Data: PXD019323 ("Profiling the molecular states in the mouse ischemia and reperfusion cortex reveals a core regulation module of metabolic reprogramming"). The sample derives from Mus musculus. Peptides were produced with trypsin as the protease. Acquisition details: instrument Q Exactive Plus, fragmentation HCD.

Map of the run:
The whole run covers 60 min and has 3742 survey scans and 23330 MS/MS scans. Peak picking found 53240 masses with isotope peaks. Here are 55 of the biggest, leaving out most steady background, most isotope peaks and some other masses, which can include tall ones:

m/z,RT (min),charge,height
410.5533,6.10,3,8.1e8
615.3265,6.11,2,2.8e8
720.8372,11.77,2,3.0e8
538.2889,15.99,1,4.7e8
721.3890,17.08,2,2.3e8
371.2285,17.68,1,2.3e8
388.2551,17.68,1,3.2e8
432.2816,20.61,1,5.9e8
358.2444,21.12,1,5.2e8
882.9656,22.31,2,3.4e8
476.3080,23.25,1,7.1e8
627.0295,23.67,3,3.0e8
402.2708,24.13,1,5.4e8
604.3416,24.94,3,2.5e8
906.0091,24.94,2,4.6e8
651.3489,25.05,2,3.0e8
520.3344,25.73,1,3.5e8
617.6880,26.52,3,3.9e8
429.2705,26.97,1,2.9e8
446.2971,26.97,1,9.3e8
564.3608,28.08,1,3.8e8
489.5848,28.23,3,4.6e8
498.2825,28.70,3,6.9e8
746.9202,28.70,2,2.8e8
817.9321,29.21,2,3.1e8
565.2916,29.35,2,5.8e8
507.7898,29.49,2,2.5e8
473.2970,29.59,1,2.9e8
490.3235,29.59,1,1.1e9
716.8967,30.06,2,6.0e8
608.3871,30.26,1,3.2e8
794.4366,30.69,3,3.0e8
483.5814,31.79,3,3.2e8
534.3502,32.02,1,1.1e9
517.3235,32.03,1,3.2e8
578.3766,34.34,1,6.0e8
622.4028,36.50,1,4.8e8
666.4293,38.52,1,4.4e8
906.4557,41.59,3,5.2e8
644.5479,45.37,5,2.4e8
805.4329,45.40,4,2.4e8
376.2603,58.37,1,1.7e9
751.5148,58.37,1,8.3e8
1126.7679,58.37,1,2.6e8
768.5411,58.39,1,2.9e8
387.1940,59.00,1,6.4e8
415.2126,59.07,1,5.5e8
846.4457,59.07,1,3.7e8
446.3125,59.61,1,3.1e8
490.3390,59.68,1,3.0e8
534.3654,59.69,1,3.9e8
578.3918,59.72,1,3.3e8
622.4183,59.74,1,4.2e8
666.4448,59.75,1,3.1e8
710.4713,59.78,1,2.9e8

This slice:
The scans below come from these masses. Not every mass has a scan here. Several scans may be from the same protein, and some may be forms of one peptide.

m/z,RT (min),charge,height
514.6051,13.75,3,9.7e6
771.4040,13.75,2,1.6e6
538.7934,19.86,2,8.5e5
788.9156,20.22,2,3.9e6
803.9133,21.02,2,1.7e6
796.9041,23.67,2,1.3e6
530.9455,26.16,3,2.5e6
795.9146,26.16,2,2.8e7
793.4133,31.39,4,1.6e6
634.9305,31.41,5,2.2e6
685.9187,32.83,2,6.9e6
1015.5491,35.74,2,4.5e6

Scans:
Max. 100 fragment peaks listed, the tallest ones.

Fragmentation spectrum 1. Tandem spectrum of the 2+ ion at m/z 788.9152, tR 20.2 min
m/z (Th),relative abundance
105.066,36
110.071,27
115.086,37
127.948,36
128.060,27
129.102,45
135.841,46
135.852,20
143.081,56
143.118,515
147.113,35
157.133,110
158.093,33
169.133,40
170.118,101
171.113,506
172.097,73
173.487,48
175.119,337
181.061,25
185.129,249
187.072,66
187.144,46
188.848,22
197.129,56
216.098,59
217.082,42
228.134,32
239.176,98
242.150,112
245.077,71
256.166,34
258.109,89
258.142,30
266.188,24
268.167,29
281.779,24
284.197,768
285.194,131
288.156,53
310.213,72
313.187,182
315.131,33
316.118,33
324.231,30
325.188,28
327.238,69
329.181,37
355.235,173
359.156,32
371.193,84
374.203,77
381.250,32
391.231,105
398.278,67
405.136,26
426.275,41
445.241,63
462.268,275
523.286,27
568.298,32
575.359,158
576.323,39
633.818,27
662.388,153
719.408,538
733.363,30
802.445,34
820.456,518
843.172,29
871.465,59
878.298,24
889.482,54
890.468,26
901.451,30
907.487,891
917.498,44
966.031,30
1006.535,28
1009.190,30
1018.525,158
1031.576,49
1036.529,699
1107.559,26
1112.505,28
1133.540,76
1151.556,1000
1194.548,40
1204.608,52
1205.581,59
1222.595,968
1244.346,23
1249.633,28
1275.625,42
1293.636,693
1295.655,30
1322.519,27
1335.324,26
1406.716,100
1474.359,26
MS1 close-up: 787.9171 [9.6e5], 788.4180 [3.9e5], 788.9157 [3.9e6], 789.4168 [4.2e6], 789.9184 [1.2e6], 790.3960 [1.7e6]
Matches:
#1 GILAADESVGSMAK(+72.02)R 40%
From: Fructose-bisphosphate aldolase C (Aldoc, P05063), if the peptide is right
Peak identities: y1 175.119, y7 820.456, y8 907.487, y9 1036.529, y10 1151.556, y11 1222.595, y12 1293.636, y13 1406.716, b2 171.113, b3 284.197, b4 355.235, b5 426.275, y1-NH3 158.093, y7-H2O 802.445, y8-H2O 889.482, y8-H2O(2+) 445.241, y9-H2O 1018.525, y10-H2O 1133.540, y11-NH3 1205.581, y12-H2O 1275.625, b3-H2O 266.188, b6-H2O 523.286, a2 143.118, a5 398.278, internal AA-CO 115.086, internal AA 143.081, internal LA-CO 157.133, internal LA 185.129, internal AD 187.072, internal DE 245.077, internal LAA 256.166, internal AAD 258.109, internal ADE 316.118

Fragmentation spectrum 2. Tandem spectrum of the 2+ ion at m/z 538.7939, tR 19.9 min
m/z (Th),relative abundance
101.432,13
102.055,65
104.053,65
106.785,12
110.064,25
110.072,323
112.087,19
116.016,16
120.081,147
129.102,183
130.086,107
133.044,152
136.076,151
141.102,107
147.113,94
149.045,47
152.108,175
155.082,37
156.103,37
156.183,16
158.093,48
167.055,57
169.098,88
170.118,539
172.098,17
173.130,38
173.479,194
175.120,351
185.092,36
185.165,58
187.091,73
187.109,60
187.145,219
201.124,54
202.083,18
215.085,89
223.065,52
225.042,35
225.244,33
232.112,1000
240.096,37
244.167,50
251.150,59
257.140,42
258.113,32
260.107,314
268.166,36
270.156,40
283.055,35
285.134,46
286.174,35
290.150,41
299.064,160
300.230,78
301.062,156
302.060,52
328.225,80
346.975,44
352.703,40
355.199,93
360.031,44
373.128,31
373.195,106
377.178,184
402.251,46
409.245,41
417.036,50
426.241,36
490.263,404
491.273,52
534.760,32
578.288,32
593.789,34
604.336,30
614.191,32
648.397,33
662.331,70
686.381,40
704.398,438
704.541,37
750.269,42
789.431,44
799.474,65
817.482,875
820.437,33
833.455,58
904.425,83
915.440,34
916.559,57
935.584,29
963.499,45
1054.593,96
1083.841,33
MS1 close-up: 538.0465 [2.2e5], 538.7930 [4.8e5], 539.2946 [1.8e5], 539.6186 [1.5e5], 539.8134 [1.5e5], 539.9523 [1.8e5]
Matches:
#1 C(+57.02)VLK(+86.04)ISDR 90%
From: Fructose-bisphosphate aldolase C (Aldoc, P05063)
Peak identities: y1 175.120, y2 290.150, y3 377.178, y4 490.263, y5 704.398, y5(2+) 352.703, y6 817.482, y6(2+) 409.245, y7 916.559, b2 260.107, b3 373.195, y1-NH3 158.093, y5-H2O 686.381, y6-H2O 799.474, a1 133.044, a2 232.112, internal IS-CO 173.130, internal IS 201.124, internal LK(+86.04)-CO 300.230, internal LK(+86.04) 328.225, immonium R-NH3 112.087

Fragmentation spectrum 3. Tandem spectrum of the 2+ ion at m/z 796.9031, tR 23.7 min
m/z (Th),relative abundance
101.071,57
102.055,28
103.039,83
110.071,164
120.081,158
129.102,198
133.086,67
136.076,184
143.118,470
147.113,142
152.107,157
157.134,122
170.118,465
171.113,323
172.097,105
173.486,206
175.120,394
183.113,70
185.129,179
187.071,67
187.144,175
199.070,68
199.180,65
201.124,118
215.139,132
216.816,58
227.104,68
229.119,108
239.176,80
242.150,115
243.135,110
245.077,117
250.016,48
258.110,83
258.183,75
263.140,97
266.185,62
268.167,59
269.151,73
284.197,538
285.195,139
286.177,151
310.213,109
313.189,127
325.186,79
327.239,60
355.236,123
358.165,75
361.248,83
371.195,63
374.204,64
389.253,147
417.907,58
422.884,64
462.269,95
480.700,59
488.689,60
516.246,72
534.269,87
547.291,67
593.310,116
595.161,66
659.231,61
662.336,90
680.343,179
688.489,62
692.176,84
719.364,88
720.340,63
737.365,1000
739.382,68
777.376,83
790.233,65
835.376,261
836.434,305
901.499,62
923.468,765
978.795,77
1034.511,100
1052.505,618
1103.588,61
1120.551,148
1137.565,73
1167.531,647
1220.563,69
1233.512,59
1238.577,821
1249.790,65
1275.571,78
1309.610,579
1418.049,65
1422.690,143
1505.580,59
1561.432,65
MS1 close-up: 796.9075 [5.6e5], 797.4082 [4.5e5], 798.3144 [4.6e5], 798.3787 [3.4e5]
Matches:
#1 GILAADESVGSM(+15.99)AK(+72.02)R 90%
From: Fructose-bisphosphate aldolase C (Aldoc, P05063)
Peak identities: y1 175.120, y4 593.310, y5 680.343, y6 737.365, y7 836.434, y8 923.468, y9 1052.505, y10 1167.531, y11 1238.577, y12 1309.610, y13 1422.690, b2 171.113, b3 284.197, b4 355.236, y5-H2O 662.336, y6-NH3 720.340, y11-H2O 1220.563, b3-H2O 266.185, a2 143.118, a4 327.239, internal LA-CO 157.134, internal LA 185.129, internal AD 187.071, internal DE 245.077, internal AAD 258.110, internal LAAD 371.195, immonium E 102.055

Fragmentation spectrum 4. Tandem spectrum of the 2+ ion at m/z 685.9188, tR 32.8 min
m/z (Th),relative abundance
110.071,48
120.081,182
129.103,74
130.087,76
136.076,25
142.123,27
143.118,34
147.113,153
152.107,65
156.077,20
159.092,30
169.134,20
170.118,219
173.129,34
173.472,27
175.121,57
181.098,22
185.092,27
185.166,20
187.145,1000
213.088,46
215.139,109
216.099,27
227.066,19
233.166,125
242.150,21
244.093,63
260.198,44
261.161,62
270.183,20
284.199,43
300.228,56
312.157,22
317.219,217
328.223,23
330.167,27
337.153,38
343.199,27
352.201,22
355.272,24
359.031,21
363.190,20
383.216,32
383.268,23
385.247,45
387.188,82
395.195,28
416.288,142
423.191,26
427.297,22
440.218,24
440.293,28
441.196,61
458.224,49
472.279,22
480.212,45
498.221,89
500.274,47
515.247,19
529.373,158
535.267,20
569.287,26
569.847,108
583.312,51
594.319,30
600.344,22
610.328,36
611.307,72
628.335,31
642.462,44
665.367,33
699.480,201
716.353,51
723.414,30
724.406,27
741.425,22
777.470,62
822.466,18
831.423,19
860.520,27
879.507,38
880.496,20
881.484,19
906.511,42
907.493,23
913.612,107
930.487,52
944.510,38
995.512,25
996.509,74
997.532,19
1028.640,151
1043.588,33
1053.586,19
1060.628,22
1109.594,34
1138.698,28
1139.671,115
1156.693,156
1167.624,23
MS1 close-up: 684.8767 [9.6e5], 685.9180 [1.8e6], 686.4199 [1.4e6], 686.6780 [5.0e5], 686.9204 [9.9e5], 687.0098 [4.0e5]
Matches:
#1 TIQDK(+86.04)GILVGIK 90%
From: Fructose-bisphosphate aldolase C (Aldoc, P05063)
Peak identities: y1 147.113, y2 260.198, y3 317.219, y4 416.288, y5 529.373, y6 642.462, y7 699.480, y8 913.612, y9 1028.640, y10 1156.693, b2 215.139, b3 343.199, b4 458.224, y1-H2O 129.103, y1-NH3 130.087, y10-H2O 1138.698, y10-NH3 1139.671, y10-H2O(2+) 569.847, b4-H2O 440.218, b4-NH3 441.196, a2 187.145, internal QD-CO 216.099, internal IQ 242.150, internal QD 244.093, internal LVG 270.183, internal GIL 284.199, internal DK(+86.04) 330.167, internal GILV 383.268, internal K(+86.04)GI 385.247, internal DK(+86.04)G 387.188, internal DK(+86.04)GI 500.274, internal QDK(+86.04)G 515.247

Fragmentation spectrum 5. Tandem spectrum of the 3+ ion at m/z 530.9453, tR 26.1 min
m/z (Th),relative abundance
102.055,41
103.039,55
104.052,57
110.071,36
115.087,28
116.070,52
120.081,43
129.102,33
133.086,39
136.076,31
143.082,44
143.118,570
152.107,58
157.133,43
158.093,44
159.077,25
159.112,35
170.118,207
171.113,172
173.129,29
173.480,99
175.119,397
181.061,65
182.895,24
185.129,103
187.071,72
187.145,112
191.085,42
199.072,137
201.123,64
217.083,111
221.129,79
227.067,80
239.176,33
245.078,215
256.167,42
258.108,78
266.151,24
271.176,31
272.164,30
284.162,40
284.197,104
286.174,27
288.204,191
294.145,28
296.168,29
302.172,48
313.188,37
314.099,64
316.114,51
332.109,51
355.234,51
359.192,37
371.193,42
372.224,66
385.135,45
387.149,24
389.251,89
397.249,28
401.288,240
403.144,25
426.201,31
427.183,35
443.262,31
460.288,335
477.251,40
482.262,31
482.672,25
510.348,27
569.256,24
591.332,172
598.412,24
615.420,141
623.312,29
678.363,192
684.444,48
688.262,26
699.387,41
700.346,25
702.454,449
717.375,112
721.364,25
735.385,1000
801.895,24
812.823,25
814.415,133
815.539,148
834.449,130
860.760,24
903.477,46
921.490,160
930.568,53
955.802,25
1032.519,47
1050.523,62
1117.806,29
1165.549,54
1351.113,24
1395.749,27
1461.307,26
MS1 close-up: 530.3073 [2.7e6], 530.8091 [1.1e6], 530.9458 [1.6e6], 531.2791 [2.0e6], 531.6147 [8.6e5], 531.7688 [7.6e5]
Compared with scan 3, this peptide measures about 1.98 Da lighter. Recurring here: scan 3's b2, b3, b4 and y1. Moved by the same mass: scan 3's y4 to 591.332, y5 to 678.363, y6 to 735.385, y7 to 834.449, y8 to 921.490.
Matches:
#1 GILAADESVGSMAK(+86.04)R 90%
From: Fructose-bisphosphate aldolase C (Aldoc, P05063)
Peak identities: y1 175.119, y2 389.251, y3 460.288, y4 591.332, y4(2+) 296.168, y5 678.363, y6 735.385, y7 834.449, y8 921.490, y9 1050.523, y10 1165.549, b2 171.113, b3 284.197, b4 355.234, y1-NH3 158.093, y2-NH3 372.224, y3-NH3 443.262, y6-H2O 717.375, y6-H2O(2+) 359.192, y8-H2O 903.477, y9-H2O 1032.519, b14-NH3(2+) 700.346, a2 143.118, internal AA-CO 115.087, internal AA 143.082, internal LA-CO 157.133, internal AD-CO 159.077, internal LA 185.129, internal AD 187.071, internal ES-H2O 199.072, internal ES 217.083, internal DE-H2O 227.067, internal DE 245.078, internal LAA 256.167, internal AAD 258.108, internal AK(+86.04) 286.174, internal DES-H2O 314.099, internal ADE 316.114, internal DES 332.109, internal LAAD 371.193, internal AADE 387.149, internal ADES 403.144, immonium E 102.055, immonium M 104.052

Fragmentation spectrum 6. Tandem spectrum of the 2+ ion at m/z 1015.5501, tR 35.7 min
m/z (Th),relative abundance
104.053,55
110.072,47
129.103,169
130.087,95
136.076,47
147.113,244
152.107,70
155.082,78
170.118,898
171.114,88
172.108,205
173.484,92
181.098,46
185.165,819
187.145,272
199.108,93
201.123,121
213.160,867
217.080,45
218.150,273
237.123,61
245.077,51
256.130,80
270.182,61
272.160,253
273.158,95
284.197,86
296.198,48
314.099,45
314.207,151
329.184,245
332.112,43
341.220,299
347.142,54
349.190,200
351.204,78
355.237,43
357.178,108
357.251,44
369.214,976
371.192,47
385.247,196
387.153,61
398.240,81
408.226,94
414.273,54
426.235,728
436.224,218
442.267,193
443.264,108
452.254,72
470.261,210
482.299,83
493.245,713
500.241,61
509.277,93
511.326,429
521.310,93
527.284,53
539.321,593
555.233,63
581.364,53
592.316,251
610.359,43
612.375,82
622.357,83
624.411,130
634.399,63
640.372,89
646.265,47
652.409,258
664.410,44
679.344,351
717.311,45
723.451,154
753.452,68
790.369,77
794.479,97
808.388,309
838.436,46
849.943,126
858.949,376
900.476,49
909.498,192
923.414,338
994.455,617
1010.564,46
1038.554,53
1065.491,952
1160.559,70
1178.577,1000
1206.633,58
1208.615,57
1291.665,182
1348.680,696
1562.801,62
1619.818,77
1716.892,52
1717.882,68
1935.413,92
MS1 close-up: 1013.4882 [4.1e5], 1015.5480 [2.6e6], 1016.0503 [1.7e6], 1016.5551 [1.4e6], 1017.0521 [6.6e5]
Matches:
#1 IVTPGK(+86.04)GILAADESVGSMAK 90%
From: Fructose-bisphosphate aldolase C (Aldoc, P05063)
Peak identities: y1 147.113, y2 218.150, y3 349.190, y4 436.224, y5 493.245, y6 592.316, y7 679.344, y8 808.388, y9 923.414, y10 994.455, y11 1065.491, y12 1178.577, y13 1291.665, y14 1348.680, y15 1562.801, y16 1619.818, y17 1716.892, y17(2+) 858.949, b2 213.160, b3 314.207, y1-H2O 129.103, y1-NH3 130.087, y2-NH3 201.123, y12-H2O 1160.559, y17-H2O(2+) 849.943, y18-H2O(2+) 900.476, b3-H2O 296.198, b6-H2O 664.410, a2 185.165, internal PG 155.082, internal GI 171.114, internal TP-H2O 181.098, internal TP 199.108, internal DE 245.077, internal TPG 256.130, internal GK(+86.04) 272.160, internal GIL 284.197, internal DES-H2O 314.099, internal GK(+86.04)G 329.184, internal DES 332.112, internal GSMA 347.142, internal GILA 355.237, internal PGK(+86.04) 369.214, internal LAAD 371.192, internal K(+86.04)GI 385.247, internal AADE 387.153, internal PGK(+86.04)G 426.235, internal GK(+86.04)GI 442.267, internal TPGK(+86.04) 470.261, internal PGK(+86.04)GI 539.321, immonium M 104.053, y17 13C 1717.882

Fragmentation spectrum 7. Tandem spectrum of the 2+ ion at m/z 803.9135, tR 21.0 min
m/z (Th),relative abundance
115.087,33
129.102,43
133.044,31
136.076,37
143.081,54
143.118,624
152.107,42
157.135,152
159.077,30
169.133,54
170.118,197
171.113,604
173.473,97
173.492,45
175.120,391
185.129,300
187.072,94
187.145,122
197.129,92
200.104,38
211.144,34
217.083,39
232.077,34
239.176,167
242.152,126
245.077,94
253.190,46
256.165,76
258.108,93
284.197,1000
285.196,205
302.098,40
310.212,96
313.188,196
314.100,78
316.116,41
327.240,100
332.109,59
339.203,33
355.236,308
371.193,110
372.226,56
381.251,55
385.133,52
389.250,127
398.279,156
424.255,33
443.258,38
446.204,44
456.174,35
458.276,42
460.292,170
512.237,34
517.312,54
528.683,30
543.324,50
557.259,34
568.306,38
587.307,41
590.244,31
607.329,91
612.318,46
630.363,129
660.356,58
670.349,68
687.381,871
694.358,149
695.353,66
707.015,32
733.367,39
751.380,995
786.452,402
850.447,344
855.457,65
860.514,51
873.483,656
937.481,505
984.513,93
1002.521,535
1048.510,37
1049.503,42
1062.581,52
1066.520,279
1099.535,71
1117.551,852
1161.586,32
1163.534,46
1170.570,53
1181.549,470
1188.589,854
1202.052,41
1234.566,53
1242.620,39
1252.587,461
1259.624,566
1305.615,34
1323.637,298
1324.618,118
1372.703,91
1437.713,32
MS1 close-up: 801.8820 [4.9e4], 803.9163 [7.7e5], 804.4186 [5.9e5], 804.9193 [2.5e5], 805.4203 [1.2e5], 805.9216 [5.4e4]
Against scan 5, this peptide measures about 16.00 Da heavier. Recurring here: scan 5's b2, b3, b4, y1, y2 and y3. Moved by the same mass: scan 5's y4 to 607.329, y5 to 694.358, y6 to 751.380, y7 to 850.447, y8 to 937.481.
Matches:
#1 GILAADESVGSM(+15.99)AK(+86.04)R 90%
From: Fructose-bisphosphate aldolase C (Aldoc, P05063)
Peak identities: y1 175.120, y2 389.250, y3 460.292, y4 607.329, y5 694.358, y6 751.380, y7 850.447, y8 937.481, y9 1066.520, y10 1181.549, y11 1252.587, y12 1323.637, b2 171.113, b3 284.197, b4 355.236, b7 670.349, y2-NH3 372.226, y3-NH3 443.258, y4-CH4SO 543.324, y5-CH4SO 630.363, y6-CH4SO 687.381, y6-H2O 733.367, y7-CH4SO 786.452, y8-CH4SO 873.483, y9-CH4SO 1002.521, y9-H2O 1048.510, y9-NH3 1049.503, y10-CH4SO 1117.551, y10-H2O 1163.534, y11-CH4SO 1188.589, y11-H2O 1234.566, y12-CH4SO 1259.624, y12-H2O 1305.615, y13-CH4SO 1372.703, a2 143.118, a4 327.240, internal AA-CO 115.087, internal AA 143.081, internal LA-CO 157.135, internal AD-CO 159.077, internal LA 185.129, internal AD 187.072, internal ES 217.083, internal DE 245.077, internal LAA 256.165, internal AAD 258.108, internal DES-H2O 314.100, internal ADE 316.116, internal DES 332.109, internal LAAD 371.193

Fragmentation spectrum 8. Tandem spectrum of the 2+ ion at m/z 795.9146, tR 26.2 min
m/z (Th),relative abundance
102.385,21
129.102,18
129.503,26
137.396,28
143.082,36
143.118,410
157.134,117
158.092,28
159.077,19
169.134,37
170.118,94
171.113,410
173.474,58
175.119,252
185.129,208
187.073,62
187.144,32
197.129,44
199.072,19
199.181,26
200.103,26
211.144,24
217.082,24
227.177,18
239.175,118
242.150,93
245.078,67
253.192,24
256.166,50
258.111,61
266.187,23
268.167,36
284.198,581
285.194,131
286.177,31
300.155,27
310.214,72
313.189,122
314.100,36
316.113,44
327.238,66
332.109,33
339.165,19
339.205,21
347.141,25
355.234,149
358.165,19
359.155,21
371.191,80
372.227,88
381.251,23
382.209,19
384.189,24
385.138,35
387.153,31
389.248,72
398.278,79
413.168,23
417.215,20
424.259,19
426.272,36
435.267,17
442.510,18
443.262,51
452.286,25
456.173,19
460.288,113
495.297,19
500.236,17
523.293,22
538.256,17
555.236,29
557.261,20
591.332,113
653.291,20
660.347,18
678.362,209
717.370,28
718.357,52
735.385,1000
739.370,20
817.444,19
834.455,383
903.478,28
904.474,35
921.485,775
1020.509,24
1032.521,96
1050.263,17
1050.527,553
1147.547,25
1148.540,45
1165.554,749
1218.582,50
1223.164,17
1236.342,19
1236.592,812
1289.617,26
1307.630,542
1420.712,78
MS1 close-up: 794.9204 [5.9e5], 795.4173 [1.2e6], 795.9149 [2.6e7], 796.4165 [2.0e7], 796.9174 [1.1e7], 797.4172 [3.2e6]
Same neutral mass as scan 5, in a different charge state and at about the same time. Recurring here: that scan's y3, y4, y5, y6, y7, y8, y9 and y10.
Matches:
#1 GILAADESVGSMAK(+86.04)R 90%
From: Fructose-bisphosphate aldolase C (Aldoc, P05063)
Peak identities: y1 175.119, y2 389.248, y3 460.288, y4 591.332, y5 678.362, y6 735.385, y7 834.455, y8 921.485, y9 1050.527, y10 1165.554, y11 1236.592, y12 1307.630, y13 1420.712, b2 171.113, b3 284.198, b4 355.234, b5 426.272, y1-NH3 158.092, y2-NH3 372.227, y3-NH3 443.262, y5-H2O 660.347, y6-H2O 717.370, y6-NH3 718.357, y8-H2O 903.478, y9-H2O 1032.521, y10-H2O 1147.547, y11-H2O 1218.582, y12-H2O 1289.617, b3-H2O 266.187, b6-H2O 523.293, b8-H2O 739.370, a2 143.118, a4 327.238, a5 398.278, internal AA 143.082, internal LA-CO 157.134, internal AD-CO 159.077, internal LA 185.129, internal AD 187.073, internal ES-H2O 199.072, internal IL-CO 199.181, internal ES 217.082, internal IL 227.177, internal DE 245.078, internal LAA 256.166, internal AAD 258.111, internal AK(+86.04) 286.177, internal DES-H2O 314.100, internal ADE 316.113, internal DES 332.109, internal GSMA 347.141, internal LAAD 371.191, internal AADE 387.153, internal MAK(+86.04) 417.215

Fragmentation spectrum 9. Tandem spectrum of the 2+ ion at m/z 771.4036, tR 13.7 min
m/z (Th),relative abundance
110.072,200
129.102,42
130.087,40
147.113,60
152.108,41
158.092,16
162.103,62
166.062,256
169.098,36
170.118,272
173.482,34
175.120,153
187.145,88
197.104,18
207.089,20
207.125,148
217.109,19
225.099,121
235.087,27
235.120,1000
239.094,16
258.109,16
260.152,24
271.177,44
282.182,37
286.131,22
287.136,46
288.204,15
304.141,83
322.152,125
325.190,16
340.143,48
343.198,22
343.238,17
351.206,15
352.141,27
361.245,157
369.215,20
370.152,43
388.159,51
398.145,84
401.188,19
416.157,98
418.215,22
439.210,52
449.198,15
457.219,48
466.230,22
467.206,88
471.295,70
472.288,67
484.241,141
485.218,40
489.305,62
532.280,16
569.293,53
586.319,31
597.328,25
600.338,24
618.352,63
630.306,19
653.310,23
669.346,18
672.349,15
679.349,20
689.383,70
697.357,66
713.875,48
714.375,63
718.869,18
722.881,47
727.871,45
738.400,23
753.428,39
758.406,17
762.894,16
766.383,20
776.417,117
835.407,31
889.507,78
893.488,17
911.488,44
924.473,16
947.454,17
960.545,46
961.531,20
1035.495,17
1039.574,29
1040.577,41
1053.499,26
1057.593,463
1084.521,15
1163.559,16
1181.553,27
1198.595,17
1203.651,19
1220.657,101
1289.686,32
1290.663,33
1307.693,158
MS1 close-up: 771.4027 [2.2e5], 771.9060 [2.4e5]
Matches:
#1 PHSYPALSAEQK(+86.04)K 90%
From: Fructose-bisphosphate aldolase C (Aldoc, P05063)
Peak identities: y1 147.113, y2 361.245, y3 489.305, y4 618.352, y5 689.383, y6 776.417, y7 889.507, y8 960.545, y9 1057.593, y10 1220.657, y11 1307.693, y12(2+) 722.881, b2 235.120, b3 322.152, b4 485.218, b6 653.310, b7 766.383, b9 924.473, b10 1053.499, b11 1181.553, y1-H2O 129.102, y1-NH3 130.087, y2-H2O 343.238, y3-H2O 471.295, y4-H2O 600.338, y5-NH3 672.349, y6-H2O 758.406, y9-H2O 1039.574, y9-NH3 1040.577, y11-H2O 1289.686, y11-NH3 1290.663, y12-H2O(2+) 713.875, y12-NH3(2+) 714.375, b2-H2O 217.109, b3-H2O 304.141, b4-H2O 467.206, b8-H2O 835.407, b8-H2O(2+) 418.215, b10-H2O 1035.495, b11-H2O 1163.559, a2 207.125, a4 457.219, a7 738.400, prec-NH3(2+) 762.894, internal PA 169.098, internal HS-CO 197.104, internal HS-H2O 207.089, internal HS 225.099, internal EQ 258.109, internal PAL 282.182, internal QK(+86.04) 343.198, internal PALS 369.215, internal PALSAE 569.293, immonium H 110.072

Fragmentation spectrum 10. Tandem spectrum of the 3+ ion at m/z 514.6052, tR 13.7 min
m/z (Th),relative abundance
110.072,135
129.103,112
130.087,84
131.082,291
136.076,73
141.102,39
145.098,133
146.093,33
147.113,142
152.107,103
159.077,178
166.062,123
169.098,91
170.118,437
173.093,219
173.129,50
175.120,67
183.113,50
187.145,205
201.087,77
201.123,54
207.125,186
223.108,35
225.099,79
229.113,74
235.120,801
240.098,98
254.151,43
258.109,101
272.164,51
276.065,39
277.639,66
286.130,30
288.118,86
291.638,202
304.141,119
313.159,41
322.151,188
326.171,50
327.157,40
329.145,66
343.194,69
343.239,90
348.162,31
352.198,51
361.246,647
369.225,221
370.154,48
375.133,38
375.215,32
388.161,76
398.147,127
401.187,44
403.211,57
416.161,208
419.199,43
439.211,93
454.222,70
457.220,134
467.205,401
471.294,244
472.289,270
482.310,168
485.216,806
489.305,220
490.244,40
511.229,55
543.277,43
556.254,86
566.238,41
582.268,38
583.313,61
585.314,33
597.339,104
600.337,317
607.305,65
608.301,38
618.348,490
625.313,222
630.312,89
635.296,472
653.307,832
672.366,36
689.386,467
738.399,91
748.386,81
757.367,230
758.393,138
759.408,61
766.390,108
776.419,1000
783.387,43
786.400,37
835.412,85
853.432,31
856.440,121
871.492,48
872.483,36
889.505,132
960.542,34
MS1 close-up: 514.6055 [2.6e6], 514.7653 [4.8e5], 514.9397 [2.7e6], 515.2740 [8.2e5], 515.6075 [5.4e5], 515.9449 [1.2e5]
Same neutral mass as scan 9, at another charge and at about the same time. The peaks in common include that scan's y1, y2, y3, y4, y5, y6, y7 and y8.
Matches:
#1 PHSYPALSAEQK(+86.04)K 90%
From: Fructose-bisphosphate aldolase C (Aldoc, P05063)
Peak identities: y1 147.113, y2 361.246, y3 489.305, y4 618.348, y5 689.386, y6 776.419, y7 889.505, y8 960.542, b2 235.120, b3 322.151, b4 485.216, b5 582.268, b5(2+) 291.638, b6 653.307, b6(2+) 327.157, b7 766.390, b8 853.432, y1-H2O 129.103, y1-NH3 130.087, y3-H2O 471.294, y4-H2O 600.337, y7-H2O 871.492, y7-NH3 872.483, b3-H2O 304.141, b4-H2O 467.205, b6-H2O 635.296, b7-H2O 748.386, b8-H2O 835.412, a2 207.125, a4 457.220, a6 625.313, a7 738.399, internal SA-CO 131.082, internal PA-CO 141.102, internal SA 159.077, internal PA 169.098, internal AE-CO 173.093, internal LS-CO 173.129, internal LS-H2O 183.113, internal AE 201.087, internal LS 201.123, internal HS 225.099, internal EQ-H2O 240.098, internal EQ 258.109, internal SAE 288.118, internal AEQ 329.145, internal HSY-H2O 370.154, internal HSY 388.161, internal AEQK(+86.04) 543.277, immonium H 110.072, immonium Y 136.076

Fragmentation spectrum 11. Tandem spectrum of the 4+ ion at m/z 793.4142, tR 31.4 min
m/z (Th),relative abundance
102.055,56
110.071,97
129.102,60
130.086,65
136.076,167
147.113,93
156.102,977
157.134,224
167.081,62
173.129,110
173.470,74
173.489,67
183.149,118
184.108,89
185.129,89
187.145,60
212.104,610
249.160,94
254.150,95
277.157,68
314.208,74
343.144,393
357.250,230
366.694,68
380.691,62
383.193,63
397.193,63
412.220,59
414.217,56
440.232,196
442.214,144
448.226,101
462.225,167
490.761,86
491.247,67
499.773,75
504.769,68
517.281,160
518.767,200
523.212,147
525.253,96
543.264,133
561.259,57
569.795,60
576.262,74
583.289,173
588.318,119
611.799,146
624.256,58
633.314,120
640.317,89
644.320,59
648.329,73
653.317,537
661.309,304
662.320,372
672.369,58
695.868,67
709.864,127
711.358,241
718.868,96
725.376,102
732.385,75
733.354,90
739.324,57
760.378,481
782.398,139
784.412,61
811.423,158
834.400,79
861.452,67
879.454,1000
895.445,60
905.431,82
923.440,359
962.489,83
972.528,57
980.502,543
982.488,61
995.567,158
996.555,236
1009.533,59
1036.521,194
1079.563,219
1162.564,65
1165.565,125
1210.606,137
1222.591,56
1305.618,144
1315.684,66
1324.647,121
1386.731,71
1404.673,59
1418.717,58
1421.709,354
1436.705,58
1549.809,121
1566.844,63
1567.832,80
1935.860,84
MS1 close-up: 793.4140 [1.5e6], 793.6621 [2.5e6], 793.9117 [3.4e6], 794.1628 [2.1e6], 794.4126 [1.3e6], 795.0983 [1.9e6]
Matches:
#1 ALSDHHVYLEGTLLK(+72.02)PNMVTPGHAC(+57.02)PIK 90%
From: Fructose-bisphosphate aldolase C (Aldoc, P05063)
Peak identities: y1 147.113, y3 357.250, y4 517.281, y5 588.318, y6 725.376, y7 782.398, y8 879.454, y8(2+) 440.232, y9 980.502, y9(2+) 490.761, y10 1079.563, y11 1210.606, y12 1324.647, y13 1421.709, y13(2+) 711.358, y14(2+) 811.423, b2 185.129, b6 661.309, b7 760.378, b7(2+) 380.691, b8 923.440, b8(2+) 462.225, b9 1036.521, b9(2+) 518.767, b10 1165.565, b10(2+) 583.289, b11 1222.591, b11(2+) 611.799, b12(2+) 662.320, b13 1436.705, b13(2+) 718.868, b14 1549.809, y1-H2O 129.102, y1-NH3 130.086, y7-NH3(2+) 383.193, y9-H2O 962.489, y13-NH3 1404.673, y23-NH3(2+) 1315.684, b3-H2O 254.150, b8-H2O 905.431, b12-H2O 1305.618, b12-H2O(2+) 653.317, b13-H2O 1418.717, b13-H2O(2+) 709.864, a2 157.134, a6 633.314, a7 732.385, a8 895.445, internal PN-CO 184.108, internal PN 212.104, internal YL-CO 249.160, internal YL 277.157, internal LK(+72.02) 314.208, internal PNM 343.144, internal K(+72.02)PN 412.220, internal PNMV 442.214, internal PGHAC(+57.02) 523.212, internal K(+72.02)PNM 543.264, internal PNMVTP 640.317, immonium E 102.055, immonium H 110.071, immonium Y 136.076

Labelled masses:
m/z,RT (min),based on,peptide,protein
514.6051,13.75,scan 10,PHSYPALSAEQK(+86.04)K,Aldoc
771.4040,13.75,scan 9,PHSYPALSAEQK(+86.04)K,Aldoc
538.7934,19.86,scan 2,C(+57.02)VLK(+86.04)ISDR,Aldoc
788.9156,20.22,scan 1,GILAADESVGSMAK(+72.02)R (only a guess),"Aldoc, if the peptide is right"
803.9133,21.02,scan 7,GILAADESVGSM(+15.99)AK(+86.04)R,Aldoc
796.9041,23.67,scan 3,GILAADESVGSM(+15.99)AK(+72.02)R,Aldoc
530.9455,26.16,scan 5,GILAADESVGSMAK(+86.04)R,Aldoc
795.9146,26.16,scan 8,GILAADESVGSMAK(+86.04)R,Aldoc
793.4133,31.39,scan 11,ALSDHHVYLEGTLLK(+72.02)PNMVTPGHAC(+57.02)PIK,Aldoc
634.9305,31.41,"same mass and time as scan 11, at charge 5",ALSDHHVYLEGTLLK(+72.02)PNMVTPGHAC(+57.02)PIK,Aldoc
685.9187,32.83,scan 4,TIQDK(+86.04)GILVGIK,Aldoc
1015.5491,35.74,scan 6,IVTPGK(+86.04)GILAADESVGSMAK,Aldoc

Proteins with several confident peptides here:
- Scans 2, 3, 4, 5, 6, 7, 8, 9, 10 and 11: 6 peptides of Fructose-bisphosphate aldolase C (Aldoc, P05063). These scans cover residues 2-14, 23-43, 97-108, 150-157 and 216-243 of its 363 residues. Scan 1 may belong here too.